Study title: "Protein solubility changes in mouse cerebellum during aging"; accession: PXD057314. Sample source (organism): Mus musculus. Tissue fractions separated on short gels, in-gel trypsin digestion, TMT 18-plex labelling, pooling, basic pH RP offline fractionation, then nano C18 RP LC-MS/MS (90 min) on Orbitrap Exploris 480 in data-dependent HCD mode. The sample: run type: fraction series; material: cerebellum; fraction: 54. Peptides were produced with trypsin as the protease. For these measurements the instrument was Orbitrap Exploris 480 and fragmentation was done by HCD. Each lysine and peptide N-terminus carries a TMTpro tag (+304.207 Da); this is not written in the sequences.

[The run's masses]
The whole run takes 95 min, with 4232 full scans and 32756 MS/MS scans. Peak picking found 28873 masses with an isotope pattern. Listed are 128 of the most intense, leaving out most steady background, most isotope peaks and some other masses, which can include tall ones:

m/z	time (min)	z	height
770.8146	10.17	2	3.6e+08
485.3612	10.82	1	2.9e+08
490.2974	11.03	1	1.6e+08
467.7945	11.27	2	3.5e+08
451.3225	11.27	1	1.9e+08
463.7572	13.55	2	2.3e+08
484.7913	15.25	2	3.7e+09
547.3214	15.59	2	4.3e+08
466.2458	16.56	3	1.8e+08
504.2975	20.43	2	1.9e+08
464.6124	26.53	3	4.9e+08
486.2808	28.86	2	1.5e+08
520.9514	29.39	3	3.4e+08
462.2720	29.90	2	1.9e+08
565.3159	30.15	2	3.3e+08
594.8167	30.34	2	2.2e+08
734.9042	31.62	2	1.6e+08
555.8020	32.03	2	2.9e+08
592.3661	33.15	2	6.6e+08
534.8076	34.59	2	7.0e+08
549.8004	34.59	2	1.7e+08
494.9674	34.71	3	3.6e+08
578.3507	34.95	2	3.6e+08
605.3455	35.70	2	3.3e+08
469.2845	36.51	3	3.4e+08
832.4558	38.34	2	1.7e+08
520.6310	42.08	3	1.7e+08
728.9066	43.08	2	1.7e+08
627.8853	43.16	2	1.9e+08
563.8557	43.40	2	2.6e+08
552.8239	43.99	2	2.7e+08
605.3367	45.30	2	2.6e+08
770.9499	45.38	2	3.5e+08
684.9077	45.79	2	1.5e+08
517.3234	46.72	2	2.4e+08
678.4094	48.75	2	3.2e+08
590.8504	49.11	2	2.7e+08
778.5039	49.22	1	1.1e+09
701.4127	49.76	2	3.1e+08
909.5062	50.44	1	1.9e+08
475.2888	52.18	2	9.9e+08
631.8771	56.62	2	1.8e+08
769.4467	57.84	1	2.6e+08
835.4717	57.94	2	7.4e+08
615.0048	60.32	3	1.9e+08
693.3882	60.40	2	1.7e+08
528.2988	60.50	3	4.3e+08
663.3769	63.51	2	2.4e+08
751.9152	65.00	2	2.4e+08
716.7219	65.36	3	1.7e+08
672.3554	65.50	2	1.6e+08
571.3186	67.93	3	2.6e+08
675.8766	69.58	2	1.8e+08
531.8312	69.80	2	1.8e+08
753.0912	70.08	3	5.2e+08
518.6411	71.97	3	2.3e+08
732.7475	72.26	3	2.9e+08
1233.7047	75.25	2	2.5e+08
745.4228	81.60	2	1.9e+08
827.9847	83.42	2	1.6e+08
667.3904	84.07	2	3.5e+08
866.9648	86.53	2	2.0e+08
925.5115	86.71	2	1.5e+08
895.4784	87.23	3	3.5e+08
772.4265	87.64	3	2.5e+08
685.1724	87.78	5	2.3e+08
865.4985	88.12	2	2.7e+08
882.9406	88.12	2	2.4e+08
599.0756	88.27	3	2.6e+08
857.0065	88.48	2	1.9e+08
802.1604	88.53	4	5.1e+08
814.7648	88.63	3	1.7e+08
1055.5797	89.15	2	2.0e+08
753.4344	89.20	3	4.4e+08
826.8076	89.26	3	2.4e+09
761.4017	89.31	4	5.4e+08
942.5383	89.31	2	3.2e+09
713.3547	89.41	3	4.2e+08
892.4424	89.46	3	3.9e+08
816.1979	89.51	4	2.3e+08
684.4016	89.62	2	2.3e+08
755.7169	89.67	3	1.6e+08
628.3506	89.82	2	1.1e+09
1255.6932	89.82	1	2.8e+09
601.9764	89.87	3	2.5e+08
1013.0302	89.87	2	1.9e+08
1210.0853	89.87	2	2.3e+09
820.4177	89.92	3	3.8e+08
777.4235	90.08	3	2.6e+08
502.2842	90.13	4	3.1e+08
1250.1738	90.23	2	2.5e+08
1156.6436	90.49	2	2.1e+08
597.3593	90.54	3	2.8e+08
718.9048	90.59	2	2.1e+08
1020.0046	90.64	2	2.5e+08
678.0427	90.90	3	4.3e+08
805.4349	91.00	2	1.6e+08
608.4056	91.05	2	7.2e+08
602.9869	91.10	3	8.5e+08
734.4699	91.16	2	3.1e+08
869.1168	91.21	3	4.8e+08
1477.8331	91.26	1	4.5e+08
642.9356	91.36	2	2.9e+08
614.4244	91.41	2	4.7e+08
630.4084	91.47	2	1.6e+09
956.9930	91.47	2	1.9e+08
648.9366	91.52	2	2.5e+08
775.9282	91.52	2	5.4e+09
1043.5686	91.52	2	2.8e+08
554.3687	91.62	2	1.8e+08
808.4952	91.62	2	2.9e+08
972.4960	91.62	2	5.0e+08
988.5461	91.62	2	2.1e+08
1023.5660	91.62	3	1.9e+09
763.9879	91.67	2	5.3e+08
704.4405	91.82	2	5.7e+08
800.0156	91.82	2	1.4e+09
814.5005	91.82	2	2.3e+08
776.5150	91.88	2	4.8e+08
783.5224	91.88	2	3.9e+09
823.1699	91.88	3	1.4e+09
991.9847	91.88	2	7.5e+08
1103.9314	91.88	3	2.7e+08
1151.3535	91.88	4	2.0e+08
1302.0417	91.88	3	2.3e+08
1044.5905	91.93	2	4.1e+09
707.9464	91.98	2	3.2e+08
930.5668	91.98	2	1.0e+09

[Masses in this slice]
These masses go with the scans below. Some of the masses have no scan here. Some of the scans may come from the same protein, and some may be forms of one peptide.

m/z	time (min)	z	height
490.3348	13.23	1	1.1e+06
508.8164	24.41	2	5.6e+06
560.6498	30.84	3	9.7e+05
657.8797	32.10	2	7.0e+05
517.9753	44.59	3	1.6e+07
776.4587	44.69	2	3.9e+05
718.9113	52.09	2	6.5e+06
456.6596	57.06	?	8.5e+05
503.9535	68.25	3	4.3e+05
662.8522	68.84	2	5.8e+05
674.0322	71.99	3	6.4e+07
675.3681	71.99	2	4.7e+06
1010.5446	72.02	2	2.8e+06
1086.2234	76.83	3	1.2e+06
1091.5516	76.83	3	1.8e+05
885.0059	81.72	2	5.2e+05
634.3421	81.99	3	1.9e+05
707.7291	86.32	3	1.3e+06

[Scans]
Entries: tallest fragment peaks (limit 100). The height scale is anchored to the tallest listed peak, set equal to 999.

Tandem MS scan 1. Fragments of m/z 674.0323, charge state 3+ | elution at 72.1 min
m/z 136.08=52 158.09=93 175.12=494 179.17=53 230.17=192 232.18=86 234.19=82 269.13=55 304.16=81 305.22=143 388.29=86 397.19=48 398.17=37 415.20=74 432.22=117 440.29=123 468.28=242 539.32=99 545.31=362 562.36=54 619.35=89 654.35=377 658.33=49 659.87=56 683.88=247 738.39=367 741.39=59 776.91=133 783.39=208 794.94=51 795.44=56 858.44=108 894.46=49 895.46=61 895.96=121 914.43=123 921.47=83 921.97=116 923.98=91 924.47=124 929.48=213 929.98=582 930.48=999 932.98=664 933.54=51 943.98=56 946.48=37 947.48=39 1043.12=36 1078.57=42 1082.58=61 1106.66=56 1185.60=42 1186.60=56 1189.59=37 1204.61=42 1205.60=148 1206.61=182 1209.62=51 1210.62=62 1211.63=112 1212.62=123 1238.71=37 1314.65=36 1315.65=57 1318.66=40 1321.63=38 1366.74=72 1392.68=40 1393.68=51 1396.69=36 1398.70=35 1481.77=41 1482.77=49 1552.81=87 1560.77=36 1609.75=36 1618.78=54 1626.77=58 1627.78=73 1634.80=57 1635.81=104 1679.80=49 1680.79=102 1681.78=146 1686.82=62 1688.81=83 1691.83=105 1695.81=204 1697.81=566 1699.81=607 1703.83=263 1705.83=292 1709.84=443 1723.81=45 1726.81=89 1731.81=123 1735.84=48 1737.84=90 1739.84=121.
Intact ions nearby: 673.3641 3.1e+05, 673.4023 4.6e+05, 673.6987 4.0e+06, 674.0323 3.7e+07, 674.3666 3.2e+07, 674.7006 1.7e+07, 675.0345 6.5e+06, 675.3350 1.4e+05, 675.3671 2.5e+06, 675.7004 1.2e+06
Peak labels:
- y1 +R, 175.12
- y2 +E, 304.16
- y3 +Q, 432.22
- y4 +I, 545.31
- y6 +KE, 1106.66
- y7++ +M, 619.35
- y8 +E, 1366.74
- y8++, 683.88
- y9 +D, 1481.77
- y9++, 741.39
- y10 +A, 1552.81
- y10++, 776.91
- b1 +Y, 468.28
- b2 +A, 539.32
- b3 +D, 654.35
- b4 +E, 783.39
- b5 +M, 914.43
- b7++ +KE, 738.39
- b8++ +I, 794.94
- y1-NH3, 158.09
- y3-NH3, 415.20
- a1, 440.29
- imm. Y, 136.08
- whole tag, 305.22
- b8++ M+1, 795.44
- y9 M+1, 1482.77
Proposed peptides:
#1 YADEMKEIQER (very strong, 99%)
Source protein: Transcriptional regulator protein Pur-beta (Purb, O35295)

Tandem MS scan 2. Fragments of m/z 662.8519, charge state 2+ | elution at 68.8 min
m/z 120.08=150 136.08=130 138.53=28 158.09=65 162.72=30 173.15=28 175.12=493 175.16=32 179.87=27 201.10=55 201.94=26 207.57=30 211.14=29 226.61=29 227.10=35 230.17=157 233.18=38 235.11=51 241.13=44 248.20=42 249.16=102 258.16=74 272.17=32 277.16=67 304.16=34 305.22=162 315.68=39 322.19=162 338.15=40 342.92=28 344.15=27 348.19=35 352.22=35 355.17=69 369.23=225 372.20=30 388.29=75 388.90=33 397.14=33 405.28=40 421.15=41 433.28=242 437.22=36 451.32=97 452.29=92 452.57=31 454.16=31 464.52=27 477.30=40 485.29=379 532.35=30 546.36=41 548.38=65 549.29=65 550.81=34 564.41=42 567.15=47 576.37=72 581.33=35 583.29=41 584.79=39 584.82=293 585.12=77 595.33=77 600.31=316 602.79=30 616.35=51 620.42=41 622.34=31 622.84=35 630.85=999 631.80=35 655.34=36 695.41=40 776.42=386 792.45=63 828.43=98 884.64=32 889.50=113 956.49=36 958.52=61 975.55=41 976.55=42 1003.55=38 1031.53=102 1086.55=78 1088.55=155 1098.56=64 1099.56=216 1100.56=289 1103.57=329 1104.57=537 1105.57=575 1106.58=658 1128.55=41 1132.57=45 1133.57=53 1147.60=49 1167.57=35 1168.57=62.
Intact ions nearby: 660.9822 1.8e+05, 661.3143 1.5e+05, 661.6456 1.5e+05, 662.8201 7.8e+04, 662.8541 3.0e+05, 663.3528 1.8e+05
Peak labels:
- y1 +R, 175.12
- y4 +LNM(+15.99), 549.29
- b1 +Q, 433.28
- b2 +L, 546.36
- b4 +DD, 776.42
- b5 +L, 889.50
- b6 +N, 1003.55
- y1-NH3, 158.09
- y2-CH4SO, 258.16
- y3-CH4SO, 372.20
- y4-CH4SO, 485.29
- y5-CH4SO, 600.31
- y7-CH4SO, 828.43
- b7-H2O, 1132.57
- a1, 405.28
- a6, 975.55
- precursor-CH4SO++, 630.85
- whole tag, 305.22
- a6 M+1, 976.55
- b7-H2O M+1, 1133.57
Proposed peptides:
#1 QLDDLNM(+15.99)R (strong, 90%)
Source protein: Utrophin (Utrn, E9Q6R7)

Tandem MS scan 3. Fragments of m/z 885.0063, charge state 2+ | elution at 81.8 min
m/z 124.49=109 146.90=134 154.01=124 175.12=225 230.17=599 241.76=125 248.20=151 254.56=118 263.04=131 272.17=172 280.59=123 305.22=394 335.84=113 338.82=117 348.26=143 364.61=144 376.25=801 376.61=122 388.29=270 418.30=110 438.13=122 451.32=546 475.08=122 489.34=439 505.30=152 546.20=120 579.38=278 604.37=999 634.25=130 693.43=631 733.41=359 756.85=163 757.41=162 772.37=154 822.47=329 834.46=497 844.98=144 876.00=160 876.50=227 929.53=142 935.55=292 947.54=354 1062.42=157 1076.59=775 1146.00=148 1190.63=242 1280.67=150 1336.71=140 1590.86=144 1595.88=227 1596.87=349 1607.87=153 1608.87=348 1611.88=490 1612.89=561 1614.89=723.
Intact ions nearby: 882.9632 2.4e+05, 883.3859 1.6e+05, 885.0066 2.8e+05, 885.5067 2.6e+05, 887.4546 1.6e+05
Peak labels:
- y1 +K, 451.32
- y2 +Q, 579.38
- y3 +N, 693.43
- y4 +E, 822.47
- y5 +L, 935.55
- y8 +DET, 1280.67
- b1 +A, 376.25
- b2 +L, 489.34
- b3 +D, 604.37
- b4 +E, 733.41
- b5 +T, 834.46
- b6 +L, 947.54
- b7 +E, 1076.59
- b8 +N, 1190.63
- b6-H2O, 929.53
- a1, 348.26
- precursor-H2O++, 876.00
- precursor-NH3++, 876.50
- whole tag, 305.22
Proposed peptides:
#1 ALDETLENQK (very strong, 99%)
Source protein: Utrophin (Utrn, E9Q6R7)

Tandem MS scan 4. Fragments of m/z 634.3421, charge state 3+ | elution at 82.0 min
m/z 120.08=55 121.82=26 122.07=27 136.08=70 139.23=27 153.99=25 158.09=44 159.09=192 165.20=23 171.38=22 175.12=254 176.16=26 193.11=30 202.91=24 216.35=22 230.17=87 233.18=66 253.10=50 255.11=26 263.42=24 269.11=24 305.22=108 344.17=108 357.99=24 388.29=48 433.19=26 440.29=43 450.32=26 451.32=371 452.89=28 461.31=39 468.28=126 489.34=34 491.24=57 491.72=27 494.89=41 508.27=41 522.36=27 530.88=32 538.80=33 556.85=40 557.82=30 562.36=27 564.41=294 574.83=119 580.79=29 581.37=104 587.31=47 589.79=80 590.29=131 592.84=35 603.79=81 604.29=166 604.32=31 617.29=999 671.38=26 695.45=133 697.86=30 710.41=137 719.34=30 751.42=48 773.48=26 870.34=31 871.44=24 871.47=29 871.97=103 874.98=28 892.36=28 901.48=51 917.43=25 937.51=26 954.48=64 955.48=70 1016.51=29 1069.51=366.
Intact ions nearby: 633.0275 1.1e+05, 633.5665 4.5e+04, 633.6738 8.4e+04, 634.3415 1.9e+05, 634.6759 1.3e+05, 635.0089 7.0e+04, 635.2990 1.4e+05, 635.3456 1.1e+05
Peak labels:
- y1 +K, 451.32
- y2 +I, 564.41
- y3 +M, 695.45
- b1 +Y, 468.28
- b2 +L, 581.37
- b3 +E, 710.41
- b5 +ED, 954.48
- b6 +D, 1069.51
- b7++ +H, 603.79
- y7-H2O++, 587.31
- a1, 440.29
- imm. Y, 136.08
- whole tag, 305.22
- b5 M+1, 955.48
Proposed peptides:
#1 YLEEDDHMIK (very strong, 99%)
Source protein: Nestin (Nes, Q6P5H2)

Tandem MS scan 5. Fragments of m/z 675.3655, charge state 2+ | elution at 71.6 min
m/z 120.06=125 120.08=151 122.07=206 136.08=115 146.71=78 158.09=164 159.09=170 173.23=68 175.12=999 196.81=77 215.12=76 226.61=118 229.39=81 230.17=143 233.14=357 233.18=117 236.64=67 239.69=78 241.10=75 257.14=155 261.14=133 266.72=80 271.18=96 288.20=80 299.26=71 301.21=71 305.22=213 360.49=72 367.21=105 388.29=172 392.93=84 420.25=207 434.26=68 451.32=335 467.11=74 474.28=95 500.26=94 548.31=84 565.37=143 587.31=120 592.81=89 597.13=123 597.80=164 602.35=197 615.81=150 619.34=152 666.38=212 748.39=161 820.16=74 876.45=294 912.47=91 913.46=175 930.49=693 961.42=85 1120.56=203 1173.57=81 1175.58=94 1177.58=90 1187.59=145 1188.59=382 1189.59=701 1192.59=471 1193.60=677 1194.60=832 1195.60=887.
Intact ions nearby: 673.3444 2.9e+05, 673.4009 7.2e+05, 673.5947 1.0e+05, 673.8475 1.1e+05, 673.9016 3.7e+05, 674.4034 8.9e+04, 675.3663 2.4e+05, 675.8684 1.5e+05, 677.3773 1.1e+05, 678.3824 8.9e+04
Peak labels:
- y1 +R, 175.12
- y2 +L, 288.20
- y3 +W, 474.28
- y4 +Q, 602.35
- y7 +QAE, 930.49
- b1 +D, 420.25
- b2 +Q, 548.31
- b3 +A, 619.34
- b4 +E, 748.39
- b5 +Q, 876.45
- y1-NH3, 158.09
- y2-NH3, 271.18
- y7-H2O, 912.47
- y7-NH3, 913.46
- imm. W, 159.09
- whole tag, 305.22
Proposed peptides:
#1 DQAEQWLR (very strong, 99%)
Source protein: Actin filament-associated protein 1-like 2 (Afap1l2, Q5DTU0)

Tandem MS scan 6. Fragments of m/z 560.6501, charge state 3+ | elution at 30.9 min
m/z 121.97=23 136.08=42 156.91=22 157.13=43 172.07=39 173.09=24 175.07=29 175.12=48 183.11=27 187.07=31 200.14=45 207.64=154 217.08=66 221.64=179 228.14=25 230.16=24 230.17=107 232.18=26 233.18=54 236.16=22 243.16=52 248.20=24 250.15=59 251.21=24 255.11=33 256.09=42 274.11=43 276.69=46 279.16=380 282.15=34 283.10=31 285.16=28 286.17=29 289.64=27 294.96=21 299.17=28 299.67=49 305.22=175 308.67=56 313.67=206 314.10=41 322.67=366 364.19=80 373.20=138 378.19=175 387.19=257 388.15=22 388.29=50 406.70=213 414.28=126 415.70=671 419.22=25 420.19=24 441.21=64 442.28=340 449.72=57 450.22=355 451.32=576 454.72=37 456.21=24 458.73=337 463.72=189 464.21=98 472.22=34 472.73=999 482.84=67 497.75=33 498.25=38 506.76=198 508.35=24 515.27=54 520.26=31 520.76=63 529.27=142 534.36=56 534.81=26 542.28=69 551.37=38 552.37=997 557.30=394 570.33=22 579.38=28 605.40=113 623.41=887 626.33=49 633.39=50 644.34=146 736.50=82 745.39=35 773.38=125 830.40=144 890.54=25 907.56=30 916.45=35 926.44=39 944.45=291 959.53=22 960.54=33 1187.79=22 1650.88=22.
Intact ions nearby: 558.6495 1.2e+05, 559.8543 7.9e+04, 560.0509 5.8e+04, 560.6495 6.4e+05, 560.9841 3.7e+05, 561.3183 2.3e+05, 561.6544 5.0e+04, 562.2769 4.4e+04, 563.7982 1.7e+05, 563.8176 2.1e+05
Peak labels:
- y1 +K, 451.32
- y2 +T, 552.37
- y2++, 276.69
- y3 +A, 623.41
- y4 +L, 736.50
- y6 +GN, 907.56
- b1 +H, 442.28
- b1++, 221.64
- b2 +D, 557.30
- b2++, 279.16
- b3 +S, 644.34
- b3++, 322.67
- b4 +E, 773.38
- b4++, 387.19
- b5 +G, 830.40
- b5++, 415.70
- b6 +N, 944.45
- b6++, 472.73
- b7++ +L, 529.27
- y2-H2O, 534.36
- y3-H2O, 605.40
- y6-NH3, 890.54
- b3-H2O, 626.33
- b3-H2O++, 313.67
- b4-H2O++, 378.19
- b5-H2O++, 406.70
- b6-H2O, 926.44
- b6-H2O++, 463.72
- b6-NH3++, 464.21
- b7-H2O++, 520.26
- b7-NH3++, 520.76
- a1, 414.28
- a4, 745.39
- a6, 916.45
- GN internal, 172.07
- AT internal, 173.09
- EG internal, 187.07
- NL-CO internal, 200.14
- SE internal, 217.08
- NL internal, 228.14
- SEG-H2O internal, 256.09
- SEG internal, 274.11
- GNL internal, 285.16
- NLA internal, 299.17
- SEGN internal, 388.15
- whole tag, 305.22
Proposed peptides:
#1 HDSEGNLATK (very strong, 99%)
Source protein: Raftlin-2 (Rftn2, Q8CHX7)

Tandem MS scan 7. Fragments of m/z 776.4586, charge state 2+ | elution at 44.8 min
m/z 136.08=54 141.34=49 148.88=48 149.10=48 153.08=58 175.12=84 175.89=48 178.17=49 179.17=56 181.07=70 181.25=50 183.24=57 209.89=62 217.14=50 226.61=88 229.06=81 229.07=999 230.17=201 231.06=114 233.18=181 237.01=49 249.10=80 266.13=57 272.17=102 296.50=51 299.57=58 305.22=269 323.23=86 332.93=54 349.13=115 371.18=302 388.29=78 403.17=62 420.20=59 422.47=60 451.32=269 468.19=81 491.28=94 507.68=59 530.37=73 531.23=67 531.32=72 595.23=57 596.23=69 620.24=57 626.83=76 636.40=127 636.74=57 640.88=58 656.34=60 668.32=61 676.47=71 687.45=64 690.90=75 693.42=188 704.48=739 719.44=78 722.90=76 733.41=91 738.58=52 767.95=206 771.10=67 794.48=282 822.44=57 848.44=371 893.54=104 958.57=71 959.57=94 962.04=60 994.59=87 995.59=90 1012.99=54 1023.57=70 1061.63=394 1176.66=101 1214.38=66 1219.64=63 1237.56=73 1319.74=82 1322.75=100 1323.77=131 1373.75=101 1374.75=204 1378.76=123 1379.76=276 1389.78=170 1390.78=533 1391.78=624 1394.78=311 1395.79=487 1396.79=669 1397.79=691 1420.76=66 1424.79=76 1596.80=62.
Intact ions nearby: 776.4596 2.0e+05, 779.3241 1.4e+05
Peak labels:
- y1 +R, 175.12
- y2 +P, 272.17
- y3 +K, 704.48
- y6 +ELD, 1061.63
- y6++, 531.32
- y7 +D, 1176.66
- b2 +AD, 491.28
- b4 +EL, 733.41
- b5 +D, 848.44
- b6++ +K, 640.88
- y3-NH3, 687.45
- precursor-NH3++, 767.95
- whole tag, 305.22
Proposed peptides:
#1 ADELDKPR (very strong, 98%)
Source protein: Craniofacial development protein 1 (Cfdp1, O88271)

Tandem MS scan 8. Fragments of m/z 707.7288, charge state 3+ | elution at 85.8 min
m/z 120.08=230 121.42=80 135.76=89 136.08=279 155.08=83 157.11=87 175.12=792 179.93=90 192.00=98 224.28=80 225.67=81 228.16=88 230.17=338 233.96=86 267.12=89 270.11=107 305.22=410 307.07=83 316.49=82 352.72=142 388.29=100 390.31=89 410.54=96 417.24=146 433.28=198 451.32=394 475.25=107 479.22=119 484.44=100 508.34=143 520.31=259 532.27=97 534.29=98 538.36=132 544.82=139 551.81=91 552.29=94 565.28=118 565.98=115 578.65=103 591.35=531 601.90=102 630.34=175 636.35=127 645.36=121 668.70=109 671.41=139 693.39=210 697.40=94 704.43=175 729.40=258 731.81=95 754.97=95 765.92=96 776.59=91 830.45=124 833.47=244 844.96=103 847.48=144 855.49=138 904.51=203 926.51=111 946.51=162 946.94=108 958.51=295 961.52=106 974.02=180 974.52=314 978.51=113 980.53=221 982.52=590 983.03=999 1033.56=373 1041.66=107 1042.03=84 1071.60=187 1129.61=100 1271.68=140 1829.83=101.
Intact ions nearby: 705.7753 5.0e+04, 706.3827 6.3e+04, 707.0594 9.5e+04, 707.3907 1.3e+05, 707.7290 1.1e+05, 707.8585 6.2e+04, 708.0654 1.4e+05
Peak labels:
- y1 +R, 175.12
- y7, 847.48
- y9++ +LQ, 544.82
- y13++, 765.92
- y15++ +SA, 844.96
- b1 +Q, 433.28
- b2 +S, 520.31
- b3 +A, 591.35
- b4 +L, 704.43
- b5 +E, 833.47
- b6 +A, 904.51
- b7 +E, 1033.56
- y1-H2O, 157.11
- y5-NH3, 630.34
- y6-NH3, 729.40
- y7-NH3, 830.45
- y8-NH3, 958.51
- y9-NH3, 1071.60
- y11-NH3, 1271.68
- b8-NH3, 1129.61
- whole tag, 305.22
Proposed peptides:
#1 QSALEAELQTVQTSRR (very strong, 99%)
Source protein: Utrophin (Utrn, E9Q6R7)

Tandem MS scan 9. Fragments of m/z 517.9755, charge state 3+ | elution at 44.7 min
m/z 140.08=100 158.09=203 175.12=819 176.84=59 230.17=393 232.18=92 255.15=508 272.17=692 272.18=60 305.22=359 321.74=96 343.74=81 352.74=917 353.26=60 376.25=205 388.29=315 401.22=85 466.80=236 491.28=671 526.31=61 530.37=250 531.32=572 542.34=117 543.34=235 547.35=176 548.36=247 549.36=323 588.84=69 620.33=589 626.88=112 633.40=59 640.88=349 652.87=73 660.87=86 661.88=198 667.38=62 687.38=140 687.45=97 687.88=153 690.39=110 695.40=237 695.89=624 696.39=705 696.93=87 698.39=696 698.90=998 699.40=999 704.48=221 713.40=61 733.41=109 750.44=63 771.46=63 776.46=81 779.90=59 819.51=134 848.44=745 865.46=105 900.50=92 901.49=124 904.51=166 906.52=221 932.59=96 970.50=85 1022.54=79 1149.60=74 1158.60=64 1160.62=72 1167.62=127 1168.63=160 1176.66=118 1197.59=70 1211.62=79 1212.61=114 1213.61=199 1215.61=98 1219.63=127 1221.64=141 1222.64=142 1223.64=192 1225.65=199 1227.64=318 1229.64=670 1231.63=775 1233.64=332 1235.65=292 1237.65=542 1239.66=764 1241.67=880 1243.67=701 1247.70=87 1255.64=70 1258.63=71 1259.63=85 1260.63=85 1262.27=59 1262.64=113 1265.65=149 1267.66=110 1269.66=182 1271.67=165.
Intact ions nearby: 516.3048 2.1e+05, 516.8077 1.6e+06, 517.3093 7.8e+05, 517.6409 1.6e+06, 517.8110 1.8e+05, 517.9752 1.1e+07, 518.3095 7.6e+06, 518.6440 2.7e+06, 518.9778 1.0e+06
Same neutral mass as scan 7, at another charge and at about the same time. Shared peaks include that scan's b4, b5, b6++, y1, y2, y3, y6++ and y7.
Peak labels:
- y1 +R, 175.12
- y2 +P, 272.17
- y3 +K, 704.48
- y3++, 352.74
- y4 +D, 819.51
- y5 +L, 932.59
- y5++, 466.80
- y6++ +E, 531.32
- y7 +D, 1176.66
- y7++, 588.84
- b1 +A, 376.25
- b2 +D, 491.28
- b3 +E, 620.33
- b4 +L, 733.41
- b5 +D, 848.44
- b6++ +K, 640.88
- y1-NH3, 158.09
- y2-NH3, 255.15
- y3-NH3, 687.45
- whole tag, 305.22
Proposed peptides:
#1 ADELDKPR (very strong, 99%)
Source protein: Craniofacial development protein 1 (Cfdp1, O88271)

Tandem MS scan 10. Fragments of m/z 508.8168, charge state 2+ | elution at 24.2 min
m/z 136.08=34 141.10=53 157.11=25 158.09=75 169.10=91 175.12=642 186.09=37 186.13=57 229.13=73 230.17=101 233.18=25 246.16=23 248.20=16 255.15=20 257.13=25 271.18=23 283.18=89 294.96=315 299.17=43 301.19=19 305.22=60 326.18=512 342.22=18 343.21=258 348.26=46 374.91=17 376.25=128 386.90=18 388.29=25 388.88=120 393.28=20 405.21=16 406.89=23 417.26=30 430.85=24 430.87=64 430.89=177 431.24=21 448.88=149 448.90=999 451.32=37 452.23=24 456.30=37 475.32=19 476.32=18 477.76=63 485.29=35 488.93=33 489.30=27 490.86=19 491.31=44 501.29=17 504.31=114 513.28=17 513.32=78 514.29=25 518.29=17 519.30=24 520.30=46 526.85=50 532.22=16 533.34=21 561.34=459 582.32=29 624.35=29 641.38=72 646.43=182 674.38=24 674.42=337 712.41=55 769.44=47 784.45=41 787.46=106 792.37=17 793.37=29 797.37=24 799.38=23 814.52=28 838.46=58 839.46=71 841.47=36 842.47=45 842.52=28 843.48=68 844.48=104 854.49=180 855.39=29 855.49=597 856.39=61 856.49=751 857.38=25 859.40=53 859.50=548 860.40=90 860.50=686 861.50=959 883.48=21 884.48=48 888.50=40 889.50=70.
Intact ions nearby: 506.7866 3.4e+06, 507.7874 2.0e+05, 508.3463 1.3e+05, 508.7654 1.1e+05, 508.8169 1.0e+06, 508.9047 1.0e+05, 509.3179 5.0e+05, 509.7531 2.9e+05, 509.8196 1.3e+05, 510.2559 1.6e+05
Peak labels:
- y1 +R, 175.12
- y2 +A, 246.16
- y3 +P, 343.21
- y4 +I, 456.30
- y5 +G, 513.32
- y6 +Q, 641.38
- b1 +A, 376.25
- b2 +Q, 504.31
- b3 +G, 561.34
- b4 +I, 674.42
- b6 +PA, 842.52
- y1-H2O, 157.11
- y1-NH3, 158.09
- y2-NH3, 229.13
- y3-NH3, 326.18
- y6-NH3, 624.35
- a1, 348.26
- a2, 476.32
- a3, 533.34
- a4, 646.43
- a6, 814.52
- QGI internal, 299.17
- whole tag, 305.22
Proposed peptides:
#1 AQGIPAR (very strong, 99%)
Source protein: Craniofacial development protein 1 (Cfdp1, O88271)

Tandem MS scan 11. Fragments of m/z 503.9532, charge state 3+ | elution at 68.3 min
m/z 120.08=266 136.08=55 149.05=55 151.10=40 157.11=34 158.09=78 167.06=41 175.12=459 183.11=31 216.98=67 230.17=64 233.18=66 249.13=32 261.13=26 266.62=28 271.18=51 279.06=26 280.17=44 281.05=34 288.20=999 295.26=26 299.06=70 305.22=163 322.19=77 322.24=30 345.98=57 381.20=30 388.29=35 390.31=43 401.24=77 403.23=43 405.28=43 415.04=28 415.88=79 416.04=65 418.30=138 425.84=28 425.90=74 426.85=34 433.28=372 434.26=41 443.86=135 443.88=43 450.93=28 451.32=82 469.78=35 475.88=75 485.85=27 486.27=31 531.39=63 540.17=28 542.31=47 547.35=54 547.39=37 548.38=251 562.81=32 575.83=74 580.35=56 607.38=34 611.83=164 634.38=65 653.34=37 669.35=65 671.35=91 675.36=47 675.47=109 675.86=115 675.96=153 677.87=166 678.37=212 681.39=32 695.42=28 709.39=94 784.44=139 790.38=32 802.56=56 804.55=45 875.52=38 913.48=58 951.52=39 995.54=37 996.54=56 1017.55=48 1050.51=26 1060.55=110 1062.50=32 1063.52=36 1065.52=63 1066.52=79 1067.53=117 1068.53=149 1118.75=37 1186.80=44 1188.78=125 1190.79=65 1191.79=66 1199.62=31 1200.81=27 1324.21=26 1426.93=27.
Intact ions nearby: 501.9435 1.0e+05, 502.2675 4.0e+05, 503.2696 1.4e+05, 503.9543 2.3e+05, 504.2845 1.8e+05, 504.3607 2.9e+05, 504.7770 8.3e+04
Peak labels:
- y1 +R, 175.12
- y2 +L, 288.20
- y3 +D, 403.23
- y4++ +R, 280.17
- y6++ +IE, 401.24
- b1 +Q, 433.28
- b2 +F, 580.35
- b3 +E, 709.39
- b5 +IE, 951.52
- b7++ +RD, 611.83
- y1-H2O, 157.11
- y1-NH3, 158.09
- y2-NH3, 271.18
- y4-NH3, 542.31
- y5-NH3, 671.35
- y6-NH3, 784.44
- y7-NH3, 913.48
- y8-NH3, 1060.55
- a1, 405.28
- a3, 681.39
- imm. F, 120.08
- whole tag, 305.22
Proposed peptides:
#1 QFEIERDLR (very strong, 99%)
Source protein: Craniofacial development protein 1 (Cfdp1, O88271)

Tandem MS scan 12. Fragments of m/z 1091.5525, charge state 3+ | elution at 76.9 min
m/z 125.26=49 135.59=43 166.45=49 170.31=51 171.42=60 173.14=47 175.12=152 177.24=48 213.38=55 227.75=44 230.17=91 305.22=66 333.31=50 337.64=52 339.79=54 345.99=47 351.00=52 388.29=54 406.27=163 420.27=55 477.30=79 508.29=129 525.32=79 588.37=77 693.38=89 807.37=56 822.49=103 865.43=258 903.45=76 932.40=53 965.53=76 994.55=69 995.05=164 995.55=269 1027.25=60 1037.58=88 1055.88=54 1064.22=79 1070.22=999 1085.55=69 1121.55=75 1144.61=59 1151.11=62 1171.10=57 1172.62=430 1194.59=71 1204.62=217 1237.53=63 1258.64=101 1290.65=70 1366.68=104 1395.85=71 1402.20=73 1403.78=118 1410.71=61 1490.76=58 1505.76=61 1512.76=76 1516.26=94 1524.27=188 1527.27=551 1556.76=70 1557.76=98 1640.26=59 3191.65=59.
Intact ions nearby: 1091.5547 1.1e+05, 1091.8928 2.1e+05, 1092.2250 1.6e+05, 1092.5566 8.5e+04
Peak labels:
- y1 +R, 175.12
- y5, 525.32
- y8 +PLS, 822.49
- y11 +AGS, 1037.58
- y28++, 1204.62
- y30++ +GD, 1290.65
- b1 +T, 406.27
- b2 +A, 477.30
- b4 +SE, 693.38
- b6 +GD, 865.43
- b10, 1121.55
- b19++, 903.45
- y5-NH3, 508.29
- y15-CH4SO, 1403.78
- y28-CH4SO++, 1172.62
- y30-CH4SO++, 1258.64
- precursor-CH4SO+++, 1070.22
- precursor-H2O+++, 1085.55
- whole tag, 305.22
Proposed peptides:
#1 TASEGDGGAAGGAGTAGGRPM(+15.99)SVAGSPLSPGPVR (strong, 90%)
Source protein: Insulin receptor substrate 2 (Irs2, P81122)

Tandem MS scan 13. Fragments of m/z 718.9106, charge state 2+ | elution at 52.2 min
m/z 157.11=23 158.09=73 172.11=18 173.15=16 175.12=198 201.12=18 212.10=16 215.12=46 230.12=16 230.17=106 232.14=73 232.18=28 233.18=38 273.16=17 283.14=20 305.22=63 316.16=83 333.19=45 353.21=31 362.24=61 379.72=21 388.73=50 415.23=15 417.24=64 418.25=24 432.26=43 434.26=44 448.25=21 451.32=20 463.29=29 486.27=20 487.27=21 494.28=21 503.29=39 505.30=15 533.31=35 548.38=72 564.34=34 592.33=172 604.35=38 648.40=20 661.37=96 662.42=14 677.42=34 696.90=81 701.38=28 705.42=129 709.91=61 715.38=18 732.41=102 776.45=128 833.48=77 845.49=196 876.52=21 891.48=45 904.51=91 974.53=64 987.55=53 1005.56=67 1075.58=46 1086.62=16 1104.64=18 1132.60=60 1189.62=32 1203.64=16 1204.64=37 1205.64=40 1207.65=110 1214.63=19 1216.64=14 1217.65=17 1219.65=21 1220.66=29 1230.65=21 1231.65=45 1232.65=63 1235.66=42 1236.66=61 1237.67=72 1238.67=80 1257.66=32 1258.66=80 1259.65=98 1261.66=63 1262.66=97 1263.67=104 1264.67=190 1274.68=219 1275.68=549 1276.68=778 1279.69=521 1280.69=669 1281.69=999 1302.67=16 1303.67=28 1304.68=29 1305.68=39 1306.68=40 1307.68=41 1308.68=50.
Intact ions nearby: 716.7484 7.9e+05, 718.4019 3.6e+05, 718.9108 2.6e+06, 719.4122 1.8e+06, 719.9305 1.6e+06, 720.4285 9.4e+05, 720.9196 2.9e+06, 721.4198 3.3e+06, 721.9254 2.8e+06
Peak labels:
- y1 +R, 175.12
- y2 +G, 232.14
- y3 +T, 333.19
- y4 +V, 432.26
- y5 +T, 533.31
- y6 +A, 604.35
- y7 +G, 661.37
- y8 +A, 732.41
- y9 +L, 845.49
- y10 +E, 974.53
- y11 +T, 1075.58
- b1 +G, 362.24
- b2 +T, 463.29
- b3 +E, 592.33
- b4 +L, 705.42
- b5 +A, 776.45
- b6 +G, 833.48
- b7 +A, 904.51
- b8 +T, 1005.56
- b9 +V, 1104.64
- y1-H2O, 157.11
- y1-NH3, 158.09
- y2-NH3, 215.12
- y3-NH3, 316.16
- y4-NH3, 415.23
- y8-NH3, 715.38
- b8-H2O, 987.55
- b9-H2O, 1086.62
- a3, 564.34
- a4, 677.42
- a7, 876.52
- precursor-H2O++, 709.91
- GAT-H2O internal, 212.10
- GAT internal, 230.12
- whole tag, 305.22
Proposed peptides:
#1 GTELAGATVTGR (very strong, 99%)
Source protein: Solute carrier family 22 member 23 (Slc22a23, Q3UHH2)

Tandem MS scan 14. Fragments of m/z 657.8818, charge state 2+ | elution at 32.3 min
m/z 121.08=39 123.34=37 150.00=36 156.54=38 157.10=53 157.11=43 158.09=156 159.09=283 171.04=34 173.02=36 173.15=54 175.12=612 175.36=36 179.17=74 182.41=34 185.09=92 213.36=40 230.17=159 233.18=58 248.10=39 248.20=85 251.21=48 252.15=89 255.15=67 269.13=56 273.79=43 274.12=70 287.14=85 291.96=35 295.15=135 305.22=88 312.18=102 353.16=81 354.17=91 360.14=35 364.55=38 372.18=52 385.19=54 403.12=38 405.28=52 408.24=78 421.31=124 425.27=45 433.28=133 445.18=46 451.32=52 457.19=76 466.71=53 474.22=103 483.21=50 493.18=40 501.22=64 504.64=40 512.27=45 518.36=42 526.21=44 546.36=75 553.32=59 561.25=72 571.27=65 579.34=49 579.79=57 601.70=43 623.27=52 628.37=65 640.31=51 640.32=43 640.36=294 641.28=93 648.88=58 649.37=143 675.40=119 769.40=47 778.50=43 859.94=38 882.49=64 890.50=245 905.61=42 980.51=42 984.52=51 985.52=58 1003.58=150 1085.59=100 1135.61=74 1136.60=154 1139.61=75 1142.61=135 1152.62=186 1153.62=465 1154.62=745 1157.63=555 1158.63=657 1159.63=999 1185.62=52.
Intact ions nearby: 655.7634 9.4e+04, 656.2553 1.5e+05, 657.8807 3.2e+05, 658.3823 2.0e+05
Peak labels:
- y1 +R, 175.12
- y2 +H, 312.18
- y3 +L, 425.27
- y4 +Q, 553.32
- y5 +S, 640.36
- y6 +E, 769.40
- y7 +L, 882.49
- b1 +Q, 433.28
- b2 +L, 546.36
- b3 +E, 675.40
- b5 +SQ, 890.50
- b6 +L, 1003.58
- y1-H2O, 157.11
- y1-NH3, 158.09
- y2-NH3, 295.15
- y3-NH3, 408.24
- a1, 405.28
- a2, 518.36
- precursor-H2O++, 648.88
- precursor-NH3++, 649.37
- whole tag, 305.22
Proposed peptides:
#1 QLESQLHR (very strong, 99%)
Source protein: Utrophin (Utrn, E9Q6R7)

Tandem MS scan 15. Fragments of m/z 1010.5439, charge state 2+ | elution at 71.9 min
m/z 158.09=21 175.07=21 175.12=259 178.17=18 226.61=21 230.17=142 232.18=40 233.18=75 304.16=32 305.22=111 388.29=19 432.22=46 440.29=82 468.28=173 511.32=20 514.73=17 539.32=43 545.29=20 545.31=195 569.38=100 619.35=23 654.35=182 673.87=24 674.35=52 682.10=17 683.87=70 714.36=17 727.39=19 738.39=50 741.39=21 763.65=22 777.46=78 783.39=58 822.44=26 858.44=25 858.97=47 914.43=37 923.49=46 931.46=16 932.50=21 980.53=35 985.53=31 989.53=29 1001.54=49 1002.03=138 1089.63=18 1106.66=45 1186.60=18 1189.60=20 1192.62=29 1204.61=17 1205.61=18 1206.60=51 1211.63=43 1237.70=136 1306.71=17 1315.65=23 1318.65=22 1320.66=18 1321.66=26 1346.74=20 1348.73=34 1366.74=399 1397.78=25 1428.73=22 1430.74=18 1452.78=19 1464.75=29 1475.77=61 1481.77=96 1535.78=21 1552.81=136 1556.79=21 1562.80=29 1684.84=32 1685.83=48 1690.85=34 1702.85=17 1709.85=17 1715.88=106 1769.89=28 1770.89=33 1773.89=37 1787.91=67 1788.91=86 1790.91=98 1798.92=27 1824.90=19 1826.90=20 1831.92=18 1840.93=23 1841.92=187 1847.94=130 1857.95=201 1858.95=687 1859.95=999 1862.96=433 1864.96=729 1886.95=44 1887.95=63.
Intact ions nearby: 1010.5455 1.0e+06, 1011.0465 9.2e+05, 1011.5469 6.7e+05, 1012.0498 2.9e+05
Same neutral mass as scan 1, in a different charge state and at about the same time. The peaks in common include that scan's y4, y6, y7++, y8, y8++, y9, y9++ and y10.
Peak labels:
- y1 +R, 175.12
- y2 +E, 304.16
- y3 +Q, 432.22
- y4 +I, 545.31
- y5 +E, 674.35
- y6 +K, 1106.66
- y7 +M, 1237.70
- y7++, 619.35
- y8 +E, 1366.74
- y8++, 683.87
- y9 +D, 1481.77
- y9++, 741.39
- y10 +A, 1552.81
- b1 +Y, 468.28
- b2 +A, 539.32
- b3 +D, 654.35
- b4 +E, 783.39
- b5 +M, 914.43
- b6 +K, 1346.74
- b6++, 673.87
- b7 +E, 1475.77
- b7++, 738.39
- b9++ +IQ, 858.97
- b10++ +E, 923.49
- y1-NH3, 158.09
- y6-NH3, 1089.63
- y8-H2O, 1348.73
- y9-NH3, 1464.75
- y10-NH3, 1535.78
- a1, 440.29
- a2, 511.32
- precursor-H2O++, 1001.54
- precursor-NH3++, 1002.03
- EMKE internal, 822.44
- whole tag, 305.22
Proposed peptides:
#1 YADEMKEIQER (very strong, 99%)
Source protein: Transcriptional regulator protein Pur-beta (Purb, O35295)

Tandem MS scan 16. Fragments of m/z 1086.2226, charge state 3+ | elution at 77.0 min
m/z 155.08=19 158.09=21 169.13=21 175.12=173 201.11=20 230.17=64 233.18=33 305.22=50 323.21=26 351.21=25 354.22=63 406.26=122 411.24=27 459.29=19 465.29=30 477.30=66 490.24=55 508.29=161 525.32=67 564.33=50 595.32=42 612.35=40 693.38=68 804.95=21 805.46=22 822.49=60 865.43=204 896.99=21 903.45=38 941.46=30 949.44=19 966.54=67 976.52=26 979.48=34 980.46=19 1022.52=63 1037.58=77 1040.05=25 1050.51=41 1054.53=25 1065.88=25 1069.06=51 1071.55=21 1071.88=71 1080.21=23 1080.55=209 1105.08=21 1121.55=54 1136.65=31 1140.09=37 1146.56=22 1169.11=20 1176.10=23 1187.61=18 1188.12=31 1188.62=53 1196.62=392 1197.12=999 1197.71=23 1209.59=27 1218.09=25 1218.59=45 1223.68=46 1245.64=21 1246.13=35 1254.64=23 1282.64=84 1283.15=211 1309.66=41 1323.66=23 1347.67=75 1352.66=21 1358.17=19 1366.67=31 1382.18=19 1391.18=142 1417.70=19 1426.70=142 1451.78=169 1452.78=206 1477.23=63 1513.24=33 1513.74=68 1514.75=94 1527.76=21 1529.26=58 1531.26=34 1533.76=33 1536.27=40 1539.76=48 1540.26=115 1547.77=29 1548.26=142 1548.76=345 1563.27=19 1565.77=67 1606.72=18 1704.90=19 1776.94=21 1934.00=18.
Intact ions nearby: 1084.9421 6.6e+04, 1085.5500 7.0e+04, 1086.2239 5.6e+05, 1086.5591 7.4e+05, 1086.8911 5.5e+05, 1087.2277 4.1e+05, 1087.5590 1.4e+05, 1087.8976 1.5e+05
Against scan 12, the neutral mass is about 15.99 Da lighter. Shared peaks include scan 12's b4, b6, b10, b19++, y1, y5, y8 and y11. Shifted by that mass, divided by the ion's charge: scan 12's y28++ to 1196.62, y30++ to 1282.64.
Peak labels:
- y1 +R, 175.12
- y5, 525.32
- y6 +S, 612.35
- y8 +PL, 822.49
- y10 +GS, 966.54
- y11 +A, 1037.58
- y12 +V, 1136.65
- y13 +S, 1223.68
- y15 +PM, 1451.78
- y19++, 896.99
- y23++, 1040.05
- y28++, 1196.62
- y30++ +GD, 1282.64
- b1 +T, 406.26
- b2 +A, 477.30
- b3 +S, 564.33
- b4 +E, 693.38
- b6 +GD, 865.43
- b8 +GG, 979.48
- b9 +A, 1050.51
- b10 +A, 1121.55
- b19++, 903.45
- b26++, 1218.09
- b29++ +PLS, 1366.67
- y1-NH3, 158.09
- y3-NH3, 354.22
- y4-NH3, 411.24
- y5-NH3, 508.29
- y6-NH3, 595.32
- y8-NH3, 805.46
- y18-NH3, 1704.90
- y21-NH3, 1934.00
- y28-H2O++, 1187.61
- y32-NH3++, 1382.18
- y33-NH3++, 1417.70
- b2-H2O, 459.29
- b29-NH3++, 1358.17
- a9, 1022.52
- precursor-H2O+++, 1080.21
- precursor-NH3+++, 1080.55
- PG internal, 155.08
- PGPV internal, 351.21
- whole tag, 305.22
- y28-H2O++ M+1, 1188.12
- y28-H2O++ M+2, 1188.62
- y28++ M+1, 1197.12
- b26++ M+1, 1218.59
- y30++ M+1, 1283.15
- y15 M+1, 1452.78
Proposed peptides:
#1 TASEGDGGAAGGAGTAGGRPMSVAGSPLSPGPVR (very strong, 99%)
Source protein: Insulin receptor substrate 2 (Irs2, P81122)

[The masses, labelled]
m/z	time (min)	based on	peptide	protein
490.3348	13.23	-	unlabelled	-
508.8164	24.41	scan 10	AQGIPAR	Cfdp1
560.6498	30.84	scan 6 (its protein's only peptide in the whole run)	HDSEGNLATK	Rftn2 (rests on one peptide)
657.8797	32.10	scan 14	QLESQLHR	Utrn
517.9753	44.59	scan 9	ADELDKPR	Cfdp1
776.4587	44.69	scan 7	ADELDKPR	Cfdp1
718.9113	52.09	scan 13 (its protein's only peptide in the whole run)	GTELAGATVTGR	Slc22a23 (rests on one peptide)
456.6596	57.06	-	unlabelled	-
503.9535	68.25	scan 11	QFEIERDLR	Cfdp1
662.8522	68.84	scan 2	QLDDLNM(+15.99)R	Utrn
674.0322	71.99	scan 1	YADEMKEIQER	Purb
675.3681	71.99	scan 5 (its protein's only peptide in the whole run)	DQAEQWLR	Afap1l2 (rests on one peptide)
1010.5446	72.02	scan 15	YADEMKEIQER	Purb
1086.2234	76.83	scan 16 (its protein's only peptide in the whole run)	TASEGDGGAAGGAGTAGGRPMSVAGSPLSPGPVR	Irs2 (rests on one peptide)
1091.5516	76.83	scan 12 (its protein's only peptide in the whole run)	TASEGDGGAAGGAGTAGGRPM(+15.99)SVAGSPLSPGPVR	Irs2 (rests on one peptide)
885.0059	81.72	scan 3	ALDETLENQK	Utrn
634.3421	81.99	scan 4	YLEEDDHMIK	Nes
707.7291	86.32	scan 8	QSALEAELQTVQTSRR	Utrn

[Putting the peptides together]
- Scans 2, 3, 8 and 14: 4 peptides of Utrophin (Utrn, E9Q6R7). These scans cover residues 952-961, 2433-2448, 2771-2778 and 3339-3346 of its 3430 residues.
- Scans 7, 9, 10 and 11: 3 peptides of Craniofacial development protein 1 (Cfdp1, O88271). These scans cover residues 55-61, 147-154 and 281-289 of its 295 residues.